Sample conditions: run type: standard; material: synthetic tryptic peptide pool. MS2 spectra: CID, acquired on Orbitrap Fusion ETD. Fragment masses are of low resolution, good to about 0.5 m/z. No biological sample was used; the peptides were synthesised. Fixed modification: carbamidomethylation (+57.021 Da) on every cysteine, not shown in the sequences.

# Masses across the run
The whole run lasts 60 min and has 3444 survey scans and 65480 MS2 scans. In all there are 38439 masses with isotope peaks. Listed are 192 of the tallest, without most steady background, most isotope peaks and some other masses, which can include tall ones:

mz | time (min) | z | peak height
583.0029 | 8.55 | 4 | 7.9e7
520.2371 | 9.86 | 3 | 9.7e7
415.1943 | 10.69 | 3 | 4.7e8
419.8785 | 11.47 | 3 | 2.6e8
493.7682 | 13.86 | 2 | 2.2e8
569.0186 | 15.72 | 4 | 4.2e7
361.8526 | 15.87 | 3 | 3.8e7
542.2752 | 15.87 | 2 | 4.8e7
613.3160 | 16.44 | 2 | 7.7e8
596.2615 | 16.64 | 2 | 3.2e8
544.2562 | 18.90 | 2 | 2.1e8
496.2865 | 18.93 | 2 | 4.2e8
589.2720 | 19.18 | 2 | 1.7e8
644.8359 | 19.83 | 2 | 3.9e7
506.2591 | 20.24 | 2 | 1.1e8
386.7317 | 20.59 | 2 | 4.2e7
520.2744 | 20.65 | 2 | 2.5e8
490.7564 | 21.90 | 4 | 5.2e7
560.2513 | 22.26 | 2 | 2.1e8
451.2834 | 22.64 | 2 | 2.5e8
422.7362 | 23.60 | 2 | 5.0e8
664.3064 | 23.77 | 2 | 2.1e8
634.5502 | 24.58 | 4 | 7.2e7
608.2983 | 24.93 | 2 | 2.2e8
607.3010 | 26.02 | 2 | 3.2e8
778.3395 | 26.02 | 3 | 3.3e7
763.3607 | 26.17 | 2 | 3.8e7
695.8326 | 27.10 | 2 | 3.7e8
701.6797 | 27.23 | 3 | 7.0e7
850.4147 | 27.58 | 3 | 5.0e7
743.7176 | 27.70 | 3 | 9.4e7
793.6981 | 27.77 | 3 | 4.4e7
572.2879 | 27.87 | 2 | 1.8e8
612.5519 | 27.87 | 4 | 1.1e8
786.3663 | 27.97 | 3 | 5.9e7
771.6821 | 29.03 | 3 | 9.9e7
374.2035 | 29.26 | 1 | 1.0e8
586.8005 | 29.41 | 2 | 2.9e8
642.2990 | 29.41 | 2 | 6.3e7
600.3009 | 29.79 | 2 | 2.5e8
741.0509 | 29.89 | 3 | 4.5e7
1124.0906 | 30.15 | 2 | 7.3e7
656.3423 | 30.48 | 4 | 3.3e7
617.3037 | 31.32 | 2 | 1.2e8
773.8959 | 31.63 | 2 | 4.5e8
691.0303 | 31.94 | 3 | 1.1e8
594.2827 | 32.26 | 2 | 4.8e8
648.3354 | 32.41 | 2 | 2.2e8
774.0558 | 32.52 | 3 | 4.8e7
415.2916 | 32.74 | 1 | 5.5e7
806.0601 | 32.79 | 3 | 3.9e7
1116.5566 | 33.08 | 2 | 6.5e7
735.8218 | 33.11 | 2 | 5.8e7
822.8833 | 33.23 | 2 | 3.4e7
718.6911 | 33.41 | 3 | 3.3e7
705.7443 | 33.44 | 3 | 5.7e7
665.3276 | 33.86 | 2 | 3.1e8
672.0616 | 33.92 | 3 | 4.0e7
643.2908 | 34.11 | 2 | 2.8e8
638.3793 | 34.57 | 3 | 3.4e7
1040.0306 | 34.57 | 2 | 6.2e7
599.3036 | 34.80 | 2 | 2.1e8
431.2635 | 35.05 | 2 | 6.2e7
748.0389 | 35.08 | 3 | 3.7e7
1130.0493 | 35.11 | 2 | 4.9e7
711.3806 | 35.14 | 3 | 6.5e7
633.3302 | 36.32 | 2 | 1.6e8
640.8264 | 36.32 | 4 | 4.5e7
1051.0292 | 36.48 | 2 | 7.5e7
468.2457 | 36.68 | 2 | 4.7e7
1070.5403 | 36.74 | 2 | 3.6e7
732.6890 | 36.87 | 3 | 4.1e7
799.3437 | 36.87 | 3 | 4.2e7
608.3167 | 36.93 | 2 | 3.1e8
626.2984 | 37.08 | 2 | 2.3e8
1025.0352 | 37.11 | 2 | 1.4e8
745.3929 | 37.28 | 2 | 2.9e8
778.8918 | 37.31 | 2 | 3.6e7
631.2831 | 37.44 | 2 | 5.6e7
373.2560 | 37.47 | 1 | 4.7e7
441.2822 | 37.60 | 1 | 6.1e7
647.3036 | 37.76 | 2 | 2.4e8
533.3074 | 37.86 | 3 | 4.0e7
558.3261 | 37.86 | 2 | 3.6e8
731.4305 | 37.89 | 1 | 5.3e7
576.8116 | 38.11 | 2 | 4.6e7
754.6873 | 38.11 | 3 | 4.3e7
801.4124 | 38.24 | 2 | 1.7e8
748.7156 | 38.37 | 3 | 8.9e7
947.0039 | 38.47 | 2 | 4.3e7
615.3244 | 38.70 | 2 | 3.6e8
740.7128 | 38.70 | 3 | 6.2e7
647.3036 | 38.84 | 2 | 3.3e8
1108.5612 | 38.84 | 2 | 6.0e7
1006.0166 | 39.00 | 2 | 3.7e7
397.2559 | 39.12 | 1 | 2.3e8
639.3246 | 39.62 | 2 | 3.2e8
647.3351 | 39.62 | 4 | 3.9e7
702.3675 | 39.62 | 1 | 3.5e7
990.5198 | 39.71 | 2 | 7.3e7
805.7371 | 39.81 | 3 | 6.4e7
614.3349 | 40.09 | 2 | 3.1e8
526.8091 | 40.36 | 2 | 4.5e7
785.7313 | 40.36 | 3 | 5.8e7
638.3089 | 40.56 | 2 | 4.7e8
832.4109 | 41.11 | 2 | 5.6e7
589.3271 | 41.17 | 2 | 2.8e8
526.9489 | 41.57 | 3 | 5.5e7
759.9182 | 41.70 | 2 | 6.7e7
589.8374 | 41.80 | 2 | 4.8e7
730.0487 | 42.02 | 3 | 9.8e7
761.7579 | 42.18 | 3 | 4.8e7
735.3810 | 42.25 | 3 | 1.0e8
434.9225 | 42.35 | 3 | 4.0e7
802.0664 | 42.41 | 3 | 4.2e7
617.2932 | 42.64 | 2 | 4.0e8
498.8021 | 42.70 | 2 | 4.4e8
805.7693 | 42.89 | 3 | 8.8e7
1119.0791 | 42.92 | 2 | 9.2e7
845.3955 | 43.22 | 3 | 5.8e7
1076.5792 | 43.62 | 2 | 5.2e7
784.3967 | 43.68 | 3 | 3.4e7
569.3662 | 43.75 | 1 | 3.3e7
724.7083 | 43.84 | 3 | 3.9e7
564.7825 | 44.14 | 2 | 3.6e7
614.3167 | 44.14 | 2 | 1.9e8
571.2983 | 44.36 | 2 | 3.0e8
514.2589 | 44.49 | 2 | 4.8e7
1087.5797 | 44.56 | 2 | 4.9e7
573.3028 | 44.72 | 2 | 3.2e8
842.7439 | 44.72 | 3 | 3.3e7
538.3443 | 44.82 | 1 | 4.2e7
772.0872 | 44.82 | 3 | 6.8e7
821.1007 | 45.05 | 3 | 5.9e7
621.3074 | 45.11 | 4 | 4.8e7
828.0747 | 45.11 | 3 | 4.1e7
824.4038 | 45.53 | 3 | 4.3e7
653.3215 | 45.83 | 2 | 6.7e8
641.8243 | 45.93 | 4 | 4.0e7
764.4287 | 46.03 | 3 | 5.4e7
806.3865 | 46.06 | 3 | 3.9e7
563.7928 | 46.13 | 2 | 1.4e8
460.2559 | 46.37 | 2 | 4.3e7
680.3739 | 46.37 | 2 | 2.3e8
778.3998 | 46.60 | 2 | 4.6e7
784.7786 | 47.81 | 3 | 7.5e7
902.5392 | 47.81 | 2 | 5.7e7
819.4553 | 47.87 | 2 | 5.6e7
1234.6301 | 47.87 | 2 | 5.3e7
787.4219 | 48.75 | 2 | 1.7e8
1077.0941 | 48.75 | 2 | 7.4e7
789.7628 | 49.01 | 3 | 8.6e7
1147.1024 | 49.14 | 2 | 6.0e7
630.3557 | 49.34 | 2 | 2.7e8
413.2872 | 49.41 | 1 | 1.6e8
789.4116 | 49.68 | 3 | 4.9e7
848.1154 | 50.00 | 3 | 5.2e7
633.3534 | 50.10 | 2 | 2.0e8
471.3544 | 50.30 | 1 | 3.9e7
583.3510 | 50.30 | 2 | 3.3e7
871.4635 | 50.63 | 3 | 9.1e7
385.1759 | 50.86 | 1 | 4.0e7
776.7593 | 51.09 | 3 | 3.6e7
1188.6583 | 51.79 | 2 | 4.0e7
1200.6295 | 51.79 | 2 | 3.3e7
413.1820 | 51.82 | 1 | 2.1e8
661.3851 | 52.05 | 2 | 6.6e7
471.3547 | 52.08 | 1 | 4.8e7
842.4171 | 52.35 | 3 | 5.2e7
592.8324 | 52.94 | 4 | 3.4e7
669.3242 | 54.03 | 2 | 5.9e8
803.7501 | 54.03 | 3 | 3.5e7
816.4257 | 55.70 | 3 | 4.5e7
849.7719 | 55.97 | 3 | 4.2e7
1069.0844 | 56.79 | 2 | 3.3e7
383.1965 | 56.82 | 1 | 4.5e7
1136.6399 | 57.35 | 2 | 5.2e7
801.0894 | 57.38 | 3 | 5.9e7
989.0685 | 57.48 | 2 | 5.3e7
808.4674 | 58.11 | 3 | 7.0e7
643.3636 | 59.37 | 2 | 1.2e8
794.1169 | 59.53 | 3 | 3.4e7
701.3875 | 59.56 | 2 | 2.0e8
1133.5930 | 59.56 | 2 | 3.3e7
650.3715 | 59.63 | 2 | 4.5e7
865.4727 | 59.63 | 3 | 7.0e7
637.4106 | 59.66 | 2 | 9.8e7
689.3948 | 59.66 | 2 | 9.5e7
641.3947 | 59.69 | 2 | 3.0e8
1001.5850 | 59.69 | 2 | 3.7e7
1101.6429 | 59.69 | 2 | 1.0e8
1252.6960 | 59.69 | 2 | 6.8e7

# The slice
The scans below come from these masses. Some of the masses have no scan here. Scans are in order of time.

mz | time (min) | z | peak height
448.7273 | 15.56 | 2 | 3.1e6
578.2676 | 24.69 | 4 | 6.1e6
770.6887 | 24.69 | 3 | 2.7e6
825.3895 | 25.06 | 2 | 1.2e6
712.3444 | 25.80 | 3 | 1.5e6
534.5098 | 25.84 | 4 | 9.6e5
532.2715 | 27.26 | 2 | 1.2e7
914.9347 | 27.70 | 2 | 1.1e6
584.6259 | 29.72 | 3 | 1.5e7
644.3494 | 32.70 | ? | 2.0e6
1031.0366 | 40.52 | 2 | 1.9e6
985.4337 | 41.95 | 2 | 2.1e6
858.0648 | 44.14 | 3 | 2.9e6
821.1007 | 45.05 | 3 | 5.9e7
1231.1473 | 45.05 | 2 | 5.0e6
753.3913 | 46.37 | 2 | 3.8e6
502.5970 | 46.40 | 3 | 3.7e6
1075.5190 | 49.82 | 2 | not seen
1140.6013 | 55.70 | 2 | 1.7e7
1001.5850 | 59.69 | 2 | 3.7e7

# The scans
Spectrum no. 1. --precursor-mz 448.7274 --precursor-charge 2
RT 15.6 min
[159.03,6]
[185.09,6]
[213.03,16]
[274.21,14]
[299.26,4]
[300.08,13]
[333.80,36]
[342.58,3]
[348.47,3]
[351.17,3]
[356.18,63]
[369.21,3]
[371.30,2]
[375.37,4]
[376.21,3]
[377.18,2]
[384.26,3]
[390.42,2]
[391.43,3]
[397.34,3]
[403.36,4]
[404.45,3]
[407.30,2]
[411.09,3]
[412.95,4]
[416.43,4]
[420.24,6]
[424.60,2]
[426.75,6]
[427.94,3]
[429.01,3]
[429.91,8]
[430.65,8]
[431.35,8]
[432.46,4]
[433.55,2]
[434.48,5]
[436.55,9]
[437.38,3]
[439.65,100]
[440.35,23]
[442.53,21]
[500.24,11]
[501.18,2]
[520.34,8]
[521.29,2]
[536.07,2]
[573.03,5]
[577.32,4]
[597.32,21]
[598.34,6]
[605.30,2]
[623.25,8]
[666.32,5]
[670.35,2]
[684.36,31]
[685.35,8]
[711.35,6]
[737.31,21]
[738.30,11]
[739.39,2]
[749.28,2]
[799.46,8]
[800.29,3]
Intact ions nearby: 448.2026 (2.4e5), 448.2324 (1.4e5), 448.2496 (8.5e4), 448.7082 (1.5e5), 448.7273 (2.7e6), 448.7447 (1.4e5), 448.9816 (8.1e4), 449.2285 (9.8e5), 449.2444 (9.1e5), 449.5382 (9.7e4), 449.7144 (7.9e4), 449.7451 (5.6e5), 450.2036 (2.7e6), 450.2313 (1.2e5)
What it could be:
  PDSPPEVR (prob. 0.99)
Explained peaks: 185.09 is a2; 213.03 is b2; 274.21 is y2; 300.08 is b3; 333.80 is y6-H2O++; 369.21 is a4; 403.36 is y3; 439.65 is p-H2O++; 500.24 is y4; 501.18 is y4 13C; 597.32 is y5; 598.34 is y5 13C; 605.30 is b6-H2O; 623.25 is b6; 666.32 is y6-H2O; 684.36 is y6; 685.35 is y6 13C; 799.46 is y7; 800.29 is y7 13C

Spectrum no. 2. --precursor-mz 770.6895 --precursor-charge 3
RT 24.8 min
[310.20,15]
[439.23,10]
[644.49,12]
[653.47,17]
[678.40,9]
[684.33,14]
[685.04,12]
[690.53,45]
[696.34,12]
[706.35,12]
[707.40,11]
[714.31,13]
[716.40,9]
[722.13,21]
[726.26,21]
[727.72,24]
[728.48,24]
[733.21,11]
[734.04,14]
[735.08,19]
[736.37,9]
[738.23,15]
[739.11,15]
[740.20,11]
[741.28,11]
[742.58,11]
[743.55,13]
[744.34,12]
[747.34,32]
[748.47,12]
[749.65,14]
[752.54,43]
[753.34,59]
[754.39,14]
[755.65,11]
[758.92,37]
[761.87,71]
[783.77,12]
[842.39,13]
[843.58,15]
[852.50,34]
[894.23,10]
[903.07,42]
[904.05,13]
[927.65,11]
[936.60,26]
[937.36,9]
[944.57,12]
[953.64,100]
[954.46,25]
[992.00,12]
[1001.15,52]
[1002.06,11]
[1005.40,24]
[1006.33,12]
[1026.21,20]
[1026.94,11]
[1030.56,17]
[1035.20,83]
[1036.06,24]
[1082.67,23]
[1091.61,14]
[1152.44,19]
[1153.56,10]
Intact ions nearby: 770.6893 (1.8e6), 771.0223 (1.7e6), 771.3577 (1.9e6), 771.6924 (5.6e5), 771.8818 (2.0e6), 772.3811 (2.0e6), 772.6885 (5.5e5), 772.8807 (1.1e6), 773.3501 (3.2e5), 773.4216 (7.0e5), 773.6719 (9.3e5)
What it could be:
  AGLYTTHTGQKFYQCDEYK (prob. 0.99)
Explained peaks: 310.20 is y2; 439.23 is y3; 644.49 is b12-H2O++; 653.47 is b12++; 690.53 is y16+++; 714.31 is y5; 733.21 is y11++; 735.08 is b13++; 747.34 is y18+++; 783.77 is y12++; 842.39 is y6; 852.50 is y13++; 903.07 is y14++; 936.60 is b16++; 953.64 is y15++; 1001.15 is b17++; 1005.40 is y7; 1006.33 is y7 13C; 1030.56 is b10; 1035.20 is y16++; 1082.67 is b18++ or y17-H2O++; 1091.61 is y17++; 1152.44 is y8; 1153.56 is y8 13C

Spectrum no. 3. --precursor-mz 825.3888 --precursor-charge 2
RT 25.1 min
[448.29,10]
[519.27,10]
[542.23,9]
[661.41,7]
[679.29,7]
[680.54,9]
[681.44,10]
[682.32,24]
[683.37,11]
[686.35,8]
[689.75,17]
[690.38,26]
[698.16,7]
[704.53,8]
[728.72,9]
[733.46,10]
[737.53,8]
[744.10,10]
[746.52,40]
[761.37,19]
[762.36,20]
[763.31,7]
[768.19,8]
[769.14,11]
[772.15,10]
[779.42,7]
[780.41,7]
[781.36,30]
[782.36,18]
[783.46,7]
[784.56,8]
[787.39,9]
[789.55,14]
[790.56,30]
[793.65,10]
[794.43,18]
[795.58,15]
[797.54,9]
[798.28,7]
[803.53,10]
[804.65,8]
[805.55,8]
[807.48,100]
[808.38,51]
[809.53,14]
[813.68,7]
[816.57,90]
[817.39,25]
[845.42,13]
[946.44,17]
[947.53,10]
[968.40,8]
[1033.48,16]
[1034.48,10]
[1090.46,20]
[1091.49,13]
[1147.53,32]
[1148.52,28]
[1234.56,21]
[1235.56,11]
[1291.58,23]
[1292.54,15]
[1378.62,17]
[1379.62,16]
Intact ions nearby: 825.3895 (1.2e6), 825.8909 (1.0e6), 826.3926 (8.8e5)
What it could be:
  SAISGSGGSTYYADSVK (prob. 0.99)
Explained peaks: 448.29 is y4; 519.27 is y5; 542.23 is b7-H2O; 682.32 is y6; 683.37 is y6 13C; 686.35 is b9-H2O; 737.53 is y15-H2O++; 746.52 is y15++; 787.39 is b10-H2O; 816.57 is p-H2O++; 845.42 is y7; 946.44 is y8; 947.53 is y8 13C; 968.40 is b11; 1033.48 is y9; 1034.48 is y9 13C; 1090.46 is y10; 1091.49 is y10 13C; 1147.53 is y11; 1148.52 is y11 13C; 1234.56 is y12; 1235.56 is y12 13C; 1291.58 is y13; 1292.54 is y13 13C; 1378.62 is y14; 1379.62 is y14 13C

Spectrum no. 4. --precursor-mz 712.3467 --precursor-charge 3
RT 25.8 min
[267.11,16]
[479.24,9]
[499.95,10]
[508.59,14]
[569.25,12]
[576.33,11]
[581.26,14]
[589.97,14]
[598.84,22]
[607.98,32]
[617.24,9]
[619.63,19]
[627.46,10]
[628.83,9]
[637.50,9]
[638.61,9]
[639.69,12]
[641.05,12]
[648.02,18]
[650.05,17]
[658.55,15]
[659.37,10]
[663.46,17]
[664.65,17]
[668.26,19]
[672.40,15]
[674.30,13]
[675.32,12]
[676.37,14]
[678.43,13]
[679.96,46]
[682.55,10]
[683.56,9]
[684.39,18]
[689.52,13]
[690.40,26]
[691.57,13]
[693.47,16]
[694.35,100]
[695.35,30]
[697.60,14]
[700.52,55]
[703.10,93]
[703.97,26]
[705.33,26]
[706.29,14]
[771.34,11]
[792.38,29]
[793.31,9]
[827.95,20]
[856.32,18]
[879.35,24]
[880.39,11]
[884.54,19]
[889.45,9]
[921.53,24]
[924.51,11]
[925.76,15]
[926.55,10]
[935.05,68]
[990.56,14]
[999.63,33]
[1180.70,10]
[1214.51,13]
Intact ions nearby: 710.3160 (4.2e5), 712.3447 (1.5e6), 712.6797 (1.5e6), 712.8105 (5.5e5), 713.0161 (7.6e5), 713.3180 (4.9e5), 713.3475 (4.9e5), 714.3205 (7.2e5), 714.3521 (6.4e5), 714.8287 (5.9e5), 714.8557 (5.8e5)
What it could be:
  HETLLVVEPTHSSPEGSCR (prob. 0.99)
Explained peaks: 267.11 is b2; 479.24 is y4; 576.33 is b5-H2O; 607.98 is y11++; 628.83 is b11++; 663.46 is b12-H2O++ or y12-H2O++; 672.40 is y12++ or b12++; 693.47 is b6; 705.33 is y6; 706.29 is y6 13C; 771.34 is y14++; 792.38 is y7; 793.31 is y7 13C; 827.95 is y15++; 879.35 is y8; 880.39 is y8 13C; 884.54 is y16++; 921.53 is b8; 935.05 is y17++; 999.63 is y18++; 1214.51 is y11

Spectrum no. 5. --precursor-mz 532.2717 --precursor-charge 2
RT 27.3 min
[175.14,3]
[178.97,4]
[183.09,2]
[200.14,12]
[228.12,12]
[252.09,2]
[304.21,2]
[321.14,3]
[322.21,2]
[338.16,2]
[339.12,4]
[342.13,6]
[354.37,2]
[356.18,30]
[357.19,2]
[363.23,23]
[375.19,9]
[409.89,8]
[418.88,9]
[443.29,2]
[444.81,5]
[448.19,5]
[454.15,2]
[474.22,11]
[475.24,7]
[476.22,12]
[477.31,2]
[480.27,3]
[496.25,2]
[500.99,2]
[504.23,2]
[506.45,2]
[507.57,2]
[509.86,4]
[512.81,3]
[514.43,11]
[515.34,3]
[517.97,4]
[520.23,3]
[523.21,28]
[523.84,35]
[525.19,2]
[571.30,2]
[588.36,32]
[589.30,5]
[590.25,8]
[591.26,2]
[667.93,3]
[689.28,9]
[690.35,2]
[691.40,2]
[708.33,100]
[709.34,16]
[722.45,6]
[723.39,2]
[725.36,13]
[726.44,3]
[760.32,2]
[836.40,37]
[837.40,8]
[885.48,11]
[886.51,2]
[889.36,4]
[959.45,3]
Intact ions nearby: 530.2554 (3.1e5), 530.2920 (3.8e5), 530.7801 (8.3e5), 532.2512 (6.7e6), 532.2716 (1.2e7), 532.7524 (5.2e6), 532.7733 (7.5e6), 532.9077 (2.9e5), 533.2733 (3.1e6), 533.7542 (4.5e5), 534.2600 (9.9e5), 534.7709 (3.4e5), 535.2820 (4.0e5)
What it could be:
  NLQPRIYC (prob. 0.99)
Explained peaks: 178.97 is y1; 200.14 is a2; 228.12 is b2; 338.16 is b3-H2O; 339.12 is b3-NH3; 342.13 is y2; 356.18 is b3; 357.19 is b3 13C; 418.88 is y6++; 523.21 is p-H2O++; 708.33 is y5; 709.34 is y5 13C; 722.45 is b6; 723.39 is b6 13C; 836.40 is y6; 837.40 is y6 13C; 885.48 is b7; 886.51 is b7 13C

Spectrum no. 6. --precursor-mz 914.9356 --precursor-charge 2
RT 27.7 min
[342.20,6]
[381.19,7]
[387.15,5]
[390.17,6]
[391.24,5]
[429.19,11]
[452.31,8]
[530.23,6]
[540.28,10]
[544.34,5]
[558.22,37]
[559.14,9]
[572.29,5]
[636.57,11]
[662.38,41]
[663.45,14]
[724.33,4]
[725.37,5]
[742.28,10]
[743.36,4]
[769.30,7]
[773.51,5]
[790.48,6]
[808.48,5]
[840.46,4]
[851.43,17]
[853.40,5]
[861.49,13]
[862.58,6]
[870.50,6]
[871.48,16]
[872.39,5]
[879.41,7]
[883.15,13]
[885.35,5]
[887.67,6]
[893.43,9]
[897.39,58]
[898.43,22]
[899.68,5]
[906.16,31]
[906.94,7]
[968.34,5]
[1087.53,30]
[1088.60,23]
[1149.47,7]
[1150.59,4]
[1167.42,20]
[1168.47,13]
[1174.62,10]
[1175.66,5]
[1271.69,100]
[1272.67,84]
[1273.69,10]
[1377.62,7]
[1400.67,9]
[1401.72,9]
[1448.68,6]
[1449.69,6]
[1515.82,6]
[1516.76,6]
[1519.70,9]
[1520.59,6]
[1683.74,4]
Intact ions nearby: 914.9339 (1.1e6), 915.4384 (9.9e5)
What it could be:
  SPEDEPSPEAQPIAAYK (prob. 0.99)
Explained peaks: 381.19 is y3; 429.19 is b4; 452.31 is y4; 530.23 is a5; 540.28 is b5-H2O; 544.34 is y10++; 558.22 is b5; 559.14 is b5 13C; 636.57 is y12++; 662.38 is y6; 663.45 is y6 13C; 724.33 is b7-H2O; 742.28 is b7; 743.36 is b7 13C; 773.51 is y7-NH3; 790.48 is y7; 861.49 is y8; 862.58 is y8 13C; 871.48 is y16++; 906.16 is p-H2O++; 968.34 is b9; 1087.53 is y10; 1088.60 is y10 13C; 1149.47 is b11-H2O; 1167.42 is b11; 1168.47 is b11 13C; 1174.62 is y11; 1175.66 is y11 13C; 1271.69 is y12; 1272.67 is y12 13C; 1377.62 is b13; 1400.67 is y13; 1401.72 is y13 13C; 1448.68 is b14; 1449.69 is b14 13C; 1515.82 is y14; 1516.76 is y14 13C; 1519.70 is b15; 1520.59 is b15 13C

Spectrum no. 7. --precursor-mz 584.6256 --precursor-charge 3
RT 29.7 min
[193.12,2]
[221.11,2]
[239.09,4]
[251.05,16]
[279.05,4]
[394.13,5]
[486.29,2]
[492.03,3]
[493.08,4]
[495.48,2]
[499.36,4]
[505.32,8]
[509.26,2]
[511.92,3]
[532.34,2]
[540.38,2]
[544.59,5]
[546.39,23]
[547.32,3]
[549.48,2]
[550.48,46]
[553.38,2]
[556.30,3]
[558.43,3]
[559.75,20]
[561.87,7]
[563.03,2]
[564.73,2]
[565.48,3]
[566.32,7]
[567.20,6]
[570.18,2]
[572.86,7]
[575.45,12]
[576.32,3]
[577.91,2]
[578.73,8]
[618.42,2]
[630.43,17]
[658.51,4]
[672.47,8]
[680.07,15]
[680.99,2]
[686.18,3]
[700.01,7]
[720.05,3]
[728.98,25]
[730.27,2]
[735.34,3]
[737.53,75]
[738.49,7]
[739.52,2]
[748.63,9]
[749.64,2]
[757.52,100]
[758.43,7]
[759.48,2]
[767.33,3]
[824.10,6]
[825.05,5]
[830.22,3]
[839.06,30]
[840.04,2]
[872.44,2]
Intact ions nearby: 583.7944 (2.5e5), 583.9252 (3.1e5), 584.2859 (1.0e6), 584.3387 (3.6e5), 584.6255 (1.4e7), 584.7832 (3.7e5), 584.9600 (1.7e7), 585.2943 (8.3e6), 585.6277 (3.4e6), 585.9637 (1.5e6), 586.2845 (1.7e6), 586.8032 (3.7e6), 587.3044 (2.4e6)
What it could be:
  DYDVHHLHRGLLGYG (prob. 0.99)
Explained peaks: 239.09 is y2; 251.05 is a2; 279.05 is b2; 394.13 is b3; 505.32 is b13+++ or y5-NH3; 509.26 is b8++; 546.39 is y14+++; 559.75 is b14+++; 561.87 is y10++; 630.43 is y11++ or b5; 672.47 is b11++; 680.07 is y12++; 728.98 is b12++; 735.34 is y7; 737.53 is y13++; 748.63 is b13-H2O++; 757.52 is b13++; 767.33 is b6; 839.06 is b14++; 872.44 is y8

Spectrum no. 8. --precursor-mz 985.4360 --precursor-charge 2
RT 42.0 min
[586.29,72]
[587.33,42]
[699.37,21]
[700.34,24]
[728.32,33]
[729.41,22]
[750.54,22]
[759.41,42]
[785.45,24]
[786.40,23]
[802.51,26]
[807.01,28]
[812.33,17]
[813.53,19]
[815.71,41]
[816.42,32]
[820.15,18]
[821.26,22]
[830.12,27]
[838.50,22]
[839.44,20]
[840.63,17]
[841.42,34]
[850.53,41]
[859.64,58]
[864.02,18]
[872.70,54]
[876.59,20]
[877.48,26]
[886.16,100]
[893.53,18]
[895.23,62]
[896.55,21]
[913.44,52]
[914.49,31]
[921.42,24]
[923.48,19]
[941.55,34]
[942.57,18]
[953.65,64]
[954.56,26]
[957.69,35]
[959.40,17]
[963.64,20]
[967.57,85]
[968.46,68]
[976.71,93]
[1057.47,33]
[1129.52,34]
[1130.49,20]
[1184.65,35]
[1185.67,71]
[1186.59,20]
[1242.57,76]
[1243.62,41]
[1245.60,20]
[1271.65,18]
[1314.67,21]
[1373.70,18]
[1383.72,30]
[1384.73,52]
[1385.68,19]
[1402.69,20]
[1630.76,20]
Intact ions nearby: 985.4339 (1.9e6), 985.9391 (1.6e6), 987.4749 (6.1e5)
What it could be:
  ADFSHNQISEICDLSAY (prob. 0.98)
Explained peaks: 728.32 is y6; 759.41 is b13++; 841.42 is y7; 859.64 is b15++; 913.44 is b8; 914.49 is b8 13C; 976.71 is p-H2O++; 1057.47 is y9; 1129.52 is b10; 1130.49 is b10 13C; 1242.57 is b11; 1243.62 is b11 13C; 1402.69 is b12; 1630.76 is b14

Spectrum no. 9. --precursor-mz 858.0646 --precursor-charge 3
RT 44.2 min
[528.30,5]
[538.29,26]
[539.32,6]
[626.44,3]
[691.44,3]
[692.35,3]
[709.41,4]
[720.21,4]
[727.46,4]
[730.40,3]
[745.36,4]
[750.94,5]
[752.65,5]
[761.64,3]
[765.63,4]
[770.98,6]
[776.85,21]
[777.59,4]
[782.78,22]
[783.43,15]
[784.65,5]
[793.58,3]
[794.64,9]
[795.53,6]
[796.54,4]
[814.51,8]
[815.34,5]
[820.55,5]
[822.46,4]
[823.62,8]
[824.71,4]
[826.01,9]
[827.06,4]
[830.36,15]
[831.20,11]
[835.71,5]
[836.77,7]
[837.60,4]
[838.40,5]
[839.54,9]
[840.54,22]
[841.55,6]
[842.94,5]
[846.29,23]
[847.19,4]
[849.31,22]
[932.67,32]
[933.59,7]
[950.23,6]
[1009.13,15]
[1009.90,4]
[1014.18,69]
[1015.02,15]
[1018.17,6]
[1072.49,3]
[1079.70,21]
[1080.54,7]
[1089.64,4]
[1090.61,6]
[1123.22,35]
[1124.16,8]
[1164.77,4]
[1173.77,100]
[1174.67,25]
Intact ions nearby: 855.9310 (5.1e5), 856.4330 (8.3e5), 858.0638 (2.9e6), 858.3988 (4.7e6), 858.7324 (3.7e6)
What it could be:
  LLTSMYFQCWAVM[+15.9949]SSNVPHER (prob. 0.99)
Explained peaks: 538.29 is y4; 539.32 is y4 13C; 709.41 is b6; 782.78 is y19+++; 932.67 is y15++; 1009.13 is b17-H2O++; 1014.18 is y16++; 1072.49 is y9; 1079.70 is y17++; 1123.22 is y18++; 1173.77 is y19++

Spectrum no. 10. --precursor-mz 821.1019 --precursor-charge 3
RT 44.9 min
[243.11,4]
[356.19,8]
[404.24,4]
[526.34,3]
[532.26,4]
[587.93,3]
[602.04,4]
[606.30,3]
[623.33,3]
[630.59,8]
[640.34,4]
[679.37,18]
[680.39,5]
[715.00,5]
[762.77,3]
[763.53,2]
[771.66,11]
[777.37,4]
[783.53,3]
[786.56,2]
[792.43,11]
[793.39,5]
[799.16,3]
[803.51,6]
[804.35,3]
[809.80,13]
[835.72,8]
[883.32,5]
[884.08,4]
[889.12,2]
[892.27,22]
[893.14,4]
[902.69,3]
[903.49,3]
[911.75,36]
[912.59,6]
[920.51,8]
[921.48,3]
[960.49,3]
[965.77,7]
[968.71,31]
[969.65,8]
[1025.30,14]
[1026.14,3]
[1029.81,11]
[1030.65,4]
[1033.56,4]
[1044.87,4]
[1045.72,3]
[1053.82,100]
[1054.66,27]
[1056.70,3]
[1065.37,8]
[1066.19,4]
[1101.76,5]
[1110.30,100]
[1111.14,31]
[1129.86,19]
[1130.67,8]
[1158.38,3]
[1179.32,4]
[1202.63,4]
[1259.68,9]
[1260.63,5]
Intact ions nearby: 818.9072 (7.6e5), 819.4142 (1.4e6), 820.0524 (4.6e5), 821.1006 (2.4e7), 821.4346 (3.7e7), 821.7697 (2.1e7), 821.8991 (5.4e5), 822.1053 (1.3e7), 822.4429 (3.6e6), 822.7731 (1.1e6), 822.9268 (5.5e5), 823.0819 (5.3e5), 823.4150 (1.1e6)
What it could be:
  NQLGLNPQSHLPELQLFQAEGK (prob. 0.99)
Explained peaks: 243.11 is b2; 356.19 is b3; 404.24 is y4; 526.34 is b5; 532.26 is y5; 623.33 is b6-NH3; 630.59 is y11++; 640.34 is b6; 679.37 is y6; 680.39 is y6 13C; 715.00 is b13++; 771.66 is b14++; 792.43 is y7; 793.39 is y7 13C; 799.16 is y14++; 892.27 is b16++; 911.75 is y16++; 920.51 is y8; 921.48 is y8 13C; 965.77 is b17++; 968.71 is y17++; 1025.30 is y18++; 1029.81 is b18++; 1033.56 is y9; 1053.82 is y19++; 1110.30 is y20++; 1129.86 is b20++; 1202.63 is b11; 1259.68 is y11; 1260.63 is y11 13C

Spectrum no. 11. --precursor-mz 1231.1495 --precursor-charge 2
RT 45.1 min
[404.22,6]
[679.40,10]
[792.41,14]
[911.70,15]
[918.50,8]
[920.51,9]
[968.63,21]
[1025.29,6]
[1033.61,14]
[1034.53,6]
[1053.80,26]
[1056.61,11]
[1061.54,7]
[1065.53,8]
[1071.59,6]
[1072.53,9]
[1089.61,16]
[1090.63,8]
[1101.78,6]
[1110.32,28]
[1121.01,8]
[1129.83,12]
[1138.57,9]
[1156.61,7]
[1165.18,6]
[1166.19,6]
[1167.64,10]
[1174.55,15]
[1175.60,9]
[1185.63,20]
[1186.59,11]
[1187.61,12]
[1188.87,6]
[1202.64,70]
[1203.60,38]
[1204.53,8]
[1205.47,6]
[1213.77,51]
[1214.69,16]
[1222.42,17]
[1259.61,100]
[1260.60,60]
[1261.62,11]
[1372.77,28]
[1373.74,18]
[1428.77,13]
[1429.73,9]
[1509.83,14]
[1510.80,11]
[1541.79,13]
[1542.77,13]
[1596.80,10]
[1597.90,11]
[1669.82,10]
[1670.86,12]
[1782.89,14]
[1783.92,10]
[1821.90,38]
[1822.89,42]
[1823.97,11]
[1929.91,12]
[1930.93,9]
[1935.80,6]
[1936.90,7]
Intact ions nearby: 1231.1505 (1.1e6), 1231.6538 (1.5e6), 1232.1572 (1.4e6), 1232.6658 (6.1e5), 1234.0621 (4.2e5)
Same neutral mass as scan 10, at another charge and at about the same time. The peaks in common include that scan's y8, y9, y11, y16++, y17++, y18++, y19++ and y20++.
What it could be:
  NQLGLNPQSHLPELQLFQAEGK (prob. 0.99)
Explained peaks: 404.22 is y4; 679.40 is y6; 792.41 is y7; 911.70 is y16++; 920.51 is y8; 968.63 is y17++; 1025.29 is y18++; 1033.61 is y9; 1034.53 is y9 13C; 1053.80 is y19++; 1061.54 is a10; 1071.59 is b10-H2O; 1072.53 is b10-NH3; 1089.61 is b10; 1090.63 is b10 13C; 1110.32 is y20++; 1129.83 is b20++; 1165.18 is y21-H2O++; 1185.63 is b11-NH3; 1186.59 is b11-NH3 13C; 1202.64 is b11; 1203.60 is b11 13C; 1222.42 is p-H2O++; 1259.61 is y11; 1260.60 is y11 13C; 1372.77 is y12; 1373.74 is y12 13C; 1428.77 is b13; 1429.73 is b13 13C; 1509.83 is y13; 1510.80 is y13 13C; 1541.79 is b14; 1542.77 is b14 13C; 1596.80 is y14; 1597.90 is y14 13C; 1669.82 is b15; 1670.86 is b15 13C; 1782.89 is b16; 1783.92 is b16 13C; 1821.90 is y16; 1822.89 is y16 13C; 1929.91 is b17; 1930.93 is b17 13C

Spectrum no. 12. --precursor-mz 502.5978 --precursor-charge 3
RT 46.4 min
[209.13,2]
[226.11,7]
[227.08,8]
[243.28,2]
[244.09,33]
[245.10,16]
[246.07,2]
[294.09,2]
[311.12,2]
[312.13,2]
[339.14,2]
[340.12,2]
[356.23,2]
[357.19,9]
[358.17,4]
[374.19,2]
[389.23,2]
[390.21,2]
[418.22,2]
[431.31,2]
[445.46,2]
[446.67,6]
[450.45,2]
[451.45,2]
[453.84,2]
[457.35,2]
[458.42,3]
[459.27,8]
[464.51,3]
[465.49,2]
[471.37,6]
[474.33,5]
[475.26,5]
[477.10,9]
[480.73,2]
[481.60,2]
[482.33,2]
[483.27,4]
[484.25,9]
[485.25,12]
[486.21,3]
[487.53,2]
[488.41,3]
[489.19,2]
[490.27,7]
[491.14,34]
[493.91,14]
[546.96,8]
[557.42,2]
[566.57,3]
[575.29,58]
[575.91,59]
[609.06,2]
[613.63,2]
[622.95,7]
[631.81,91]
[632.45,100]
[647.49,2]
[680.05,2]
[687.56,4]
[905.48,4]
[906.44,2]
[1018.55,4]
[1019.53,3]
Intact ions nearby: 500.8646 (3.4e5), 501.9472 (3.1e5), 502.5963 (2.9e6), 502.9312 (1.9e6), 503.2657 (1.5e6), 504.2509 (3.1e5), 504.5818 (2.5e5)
What it could be:
  DQLGLSFHLHLPE (prob. 0.99)
Explained peaks: 226.11 is b2-H2O; 227.08 is b2-NH3 or y2-H2O; 244.09 is b2; 339.14 is b3-H2O; 357.19 is b3; 446.67 is y7++; 477.10 is y4-H2O; 490.27 is y8++; 546.96 is y9++; 575.29 is y10++ or b10++; 631.81 is y11++ or b11++

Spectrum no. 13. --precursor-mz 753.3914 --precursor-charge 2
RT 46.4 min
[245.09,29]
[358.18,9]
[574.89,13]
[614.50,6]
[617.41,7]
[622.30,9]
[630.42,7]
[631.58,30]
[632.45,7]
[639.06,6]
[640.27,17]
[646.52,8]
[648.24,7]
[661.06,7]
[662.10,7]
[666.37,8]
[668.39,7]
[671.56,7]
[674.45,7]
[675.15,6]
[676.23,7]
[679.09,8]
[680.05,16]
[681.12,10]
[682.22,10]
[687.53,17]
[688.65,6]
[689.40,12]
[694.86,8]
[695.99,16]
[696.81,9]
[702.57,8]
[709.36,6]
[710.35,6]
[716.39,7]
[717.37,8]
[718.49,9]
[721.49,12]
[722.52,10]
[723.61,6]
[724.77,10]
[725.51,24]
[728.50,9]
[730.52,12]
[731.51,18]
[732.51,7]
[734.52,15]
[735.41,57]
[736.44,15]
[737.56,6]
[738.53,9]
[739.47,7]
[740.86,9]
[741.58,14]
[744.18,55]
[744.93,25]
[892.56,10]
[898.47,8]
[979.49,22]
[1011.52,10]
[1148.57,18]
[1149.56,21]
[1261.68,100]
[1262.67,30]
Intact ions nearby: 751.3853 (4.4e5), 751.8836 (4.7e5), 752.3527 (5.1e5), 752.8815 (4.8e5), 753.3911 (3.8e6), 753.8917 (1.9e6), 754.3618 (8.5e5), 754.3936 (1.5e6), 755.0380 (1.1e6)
What it could be:
  DQLGLSFHLHLPE (prob. 0.99)
Explained peaks: 245.09 is y2; 358.18 is y3; 574.89 is b10++; 680.05 is b12++; 695.99 is y12++; 744.18 is p-H2O++; 892.56 is y7; 898.47 is b8; 979.49 is y8; 1011.52 is b9; 1148.57 is b10; 1149.56 is y10; 1261.68 is b11; 1262.67 is y11

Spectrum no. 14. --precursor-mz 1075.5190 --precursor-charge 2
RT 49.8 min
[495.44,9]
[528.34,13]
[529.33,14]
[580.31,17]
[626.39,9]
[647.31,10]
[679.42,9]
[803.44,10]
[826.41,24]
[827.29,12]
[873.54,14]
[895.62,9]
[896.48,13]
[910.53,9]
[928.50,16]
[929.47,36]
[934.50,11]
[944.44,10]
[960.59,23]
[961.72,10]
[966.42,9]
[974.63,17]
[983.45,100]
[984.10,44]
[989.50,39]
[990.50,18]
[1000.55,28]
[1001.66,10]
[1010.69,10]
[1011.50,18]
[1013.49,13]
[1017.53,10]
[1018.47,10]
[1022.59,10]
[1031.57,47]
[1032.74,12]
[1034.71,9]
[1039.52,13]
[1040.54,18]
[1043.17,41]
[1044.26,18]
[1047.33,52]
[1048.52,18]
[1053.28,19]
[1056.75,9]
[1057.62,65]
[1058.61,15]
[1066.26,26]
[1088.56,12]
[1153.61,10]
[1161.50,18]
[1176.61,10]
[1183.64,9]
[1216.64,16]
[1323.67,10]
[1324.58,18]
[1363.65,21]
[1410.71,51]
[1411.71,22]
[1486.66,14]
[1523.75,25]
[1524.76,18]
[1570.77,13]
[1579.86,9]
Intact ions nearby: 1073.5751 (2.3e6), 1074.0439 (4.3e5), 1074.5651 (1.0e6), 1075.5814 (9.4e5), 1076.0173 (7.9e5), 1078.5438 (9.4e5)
What it could be:
  LSTAYQYFESSLIDEDLR (prob. 0.90)
Explained peaks: 647.31 is y5 or b6-NH3; 873.54 is y7; 960.59 is y8; 961.72 is y8 13C; 974.63 is b8; 1047.33 is y9; 1048.52 is y9 13C; 1176.61 is y10; 1323.67 is y11; 1486.66 is y12

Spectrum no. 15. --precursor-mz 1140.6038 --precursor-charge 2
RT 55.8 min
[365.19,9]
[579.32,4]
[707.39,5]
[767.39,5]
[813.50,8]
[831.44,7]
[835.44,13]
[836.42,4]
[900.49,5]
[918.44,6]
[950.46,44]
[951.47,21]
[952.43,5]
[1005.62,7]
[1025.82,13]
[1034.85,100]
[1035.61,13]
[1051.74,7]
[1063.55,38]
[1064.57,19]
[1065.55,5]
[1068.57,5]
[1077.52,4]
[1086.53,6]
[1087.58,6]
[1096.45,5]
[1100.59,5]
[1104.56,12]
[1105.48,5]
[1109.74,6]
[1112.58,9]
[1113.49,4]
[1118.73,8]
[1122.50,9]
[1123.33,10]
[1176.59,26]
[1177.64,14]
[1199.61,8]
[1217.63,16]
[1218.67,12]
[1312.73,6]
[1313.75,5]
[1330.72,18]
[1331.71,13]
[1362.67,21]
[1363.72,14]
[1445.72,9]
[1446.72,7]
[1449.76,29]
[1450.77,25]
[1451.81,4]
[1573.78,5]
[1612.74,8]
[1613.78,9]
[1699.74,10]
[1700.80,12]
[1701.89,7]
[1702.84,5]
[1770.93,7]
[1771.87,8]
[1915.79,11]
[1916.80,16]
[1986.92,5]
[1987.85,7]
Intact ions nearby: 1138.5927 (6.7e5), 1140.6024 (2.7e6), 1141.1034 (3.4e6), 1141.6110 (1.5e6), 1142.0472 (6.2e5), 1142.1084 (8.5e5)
What it could be:
  VLPSIASYSWLLDQQDVAFK (prob. 0.99)
Explained peaks: 365.19 is y3; 579.32 is y5; 707.39 is y6; 813.50 is b8-H2O; 831.44 is b8; 835.44 is y7; 836.42 is y7 13C; 900.49 is b9-H2O; 918.44 is b9; 950.46 is y8; 951.47 is y8 13C; 1034.85 is y18++; 1063.55 is y9; 1064.57 is y9 13C; 1086.53 is b10-H2O; 1104.56 is b10; 1105.48 is b10 13C; 1176.59 is y10; 1177.64 is y10 13C; 1199.61 is b11-H2O; 1217.63 is b11; 1218.67 is b11 13C; 1312.73 is b12-H2O; 1313.75 is b12-H2O 13C; 1330.72 is b12; 1331.71 is b12 13C; 1362.67 is y11; 1363.72 is y11 13C; 1445.72 is b13; 1446.72 is b13 13C; 1449.76 is y12; 1450.77 is y12 13C; 1573.78 is b14; 1612.74 is y13; 1613.78 is y13 13C; 1699.74 is y14; 1700.80 is y14 13C; 1701.89 is b15; 1702.84 is b15 13C; 1770.93 is y15; 1771.87 is y15 13C; 1986.92 is b18; 1987.85 is b18 13C

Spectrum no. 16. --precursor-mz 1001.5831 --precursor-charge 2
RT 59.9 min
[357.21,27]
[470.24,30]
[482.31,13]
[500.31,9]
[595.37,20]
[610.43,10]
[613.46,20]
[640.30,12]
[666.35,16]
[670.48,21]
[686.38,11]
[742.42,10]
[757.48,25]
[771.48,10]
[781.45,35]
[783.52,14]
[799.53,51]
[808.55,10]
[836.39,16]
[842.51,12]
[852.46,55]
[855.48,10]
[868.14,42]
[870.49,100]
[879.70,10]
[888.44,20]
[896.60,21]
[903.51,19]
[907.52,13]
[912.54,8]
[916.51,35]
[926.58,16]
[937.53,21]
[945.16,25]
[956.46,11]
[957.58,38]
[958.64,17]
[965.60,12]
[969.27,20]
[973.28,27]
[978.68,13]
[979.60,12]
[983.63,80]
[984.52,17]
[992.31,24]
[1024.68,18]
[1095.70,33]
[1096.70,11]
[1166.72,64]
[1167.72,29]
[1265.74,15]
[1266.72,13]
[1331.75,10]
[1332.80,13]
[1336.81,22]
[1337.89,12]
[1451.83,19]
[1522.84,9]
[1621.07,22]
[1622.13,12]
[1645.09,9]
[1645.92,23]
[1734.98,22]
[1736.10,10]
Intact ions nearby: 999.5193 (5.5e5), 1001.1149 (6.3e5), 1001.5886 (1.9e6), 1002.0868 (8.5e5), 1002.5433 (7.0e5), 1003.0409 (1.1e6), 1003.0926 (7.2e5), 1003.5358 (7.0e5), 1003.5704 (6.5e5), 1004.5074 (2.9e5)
What it could be:
  PVAPDADAVAAQILSLLPLK (prob. 0.99)
Explained peaks: 357.21 is y3; 470.24 is y4; 666.35 is b7; 670.48 is y6; 783.52 is y7; 836.39 is b9; 868.14 is y17++; 896.60 is y8; 903.51 is y18++; 907.52 is b10; 1024.68 is y9; 1095.70 is y10; 1096.70 is y10 13C; 1166.72 is y11; 1167.72 is y11 13C; 1265.74 is y12; 1266.72 is y12 13C; 1332.80 is b14; 1336.81 is y13; 1337.89 is y13 13C; 1451.83 is y14; 1522.84 is y15; 1645.92 is b17; 1734.98 is y17; 1736.10 is y17 13C

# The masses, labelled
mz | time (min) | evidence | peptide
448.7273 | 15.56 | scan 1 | PDSPPEVR
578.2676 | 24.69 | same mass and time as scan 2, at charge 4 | AGLYTTHTGQKFYQCDEYK
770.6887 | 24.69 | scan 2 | AGLYTTHTGQKFYQCDEYK
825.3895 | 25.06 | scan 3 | SAISGSGGSTYYADSVK
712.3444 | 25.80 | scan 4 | HETLLVVEPTHSSPEGSCR
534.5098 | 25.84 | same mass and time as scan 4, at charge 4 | HETLLVVEPTHSSPEGSCR
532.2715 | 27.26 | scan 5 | NLQPRIYC
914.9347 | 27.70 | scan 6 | SPEDEPSPEAQPIAAYK
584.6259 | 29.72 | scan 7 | DYDVHHLHRGLLGYG
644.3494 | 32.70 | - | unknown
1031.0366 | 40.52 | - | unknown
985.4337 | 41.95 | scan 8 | ADFSHNQISEICDLSAY
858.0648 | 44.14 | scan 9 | LLTSMYFQCWAVM[+15.9949]SSNVPHER
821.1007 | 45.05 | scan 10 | NQLGLNPQSHLPELQLFQAEGK
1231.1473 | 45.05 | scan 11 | NQLGLNPQSHLPELQLFQAEGK
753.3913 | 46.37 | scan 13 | DQLGLSFHLHLPE
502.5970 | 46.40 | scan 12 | DQLGLSFHLHLPE
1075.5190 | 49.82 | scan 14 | LSTAYQYFESSLIDEDLR
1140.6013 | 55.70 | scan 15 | VLPSIASYSWLLDQQDVAFK
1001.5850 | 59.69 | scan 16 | PVAPDADAVAAQILSLLPLK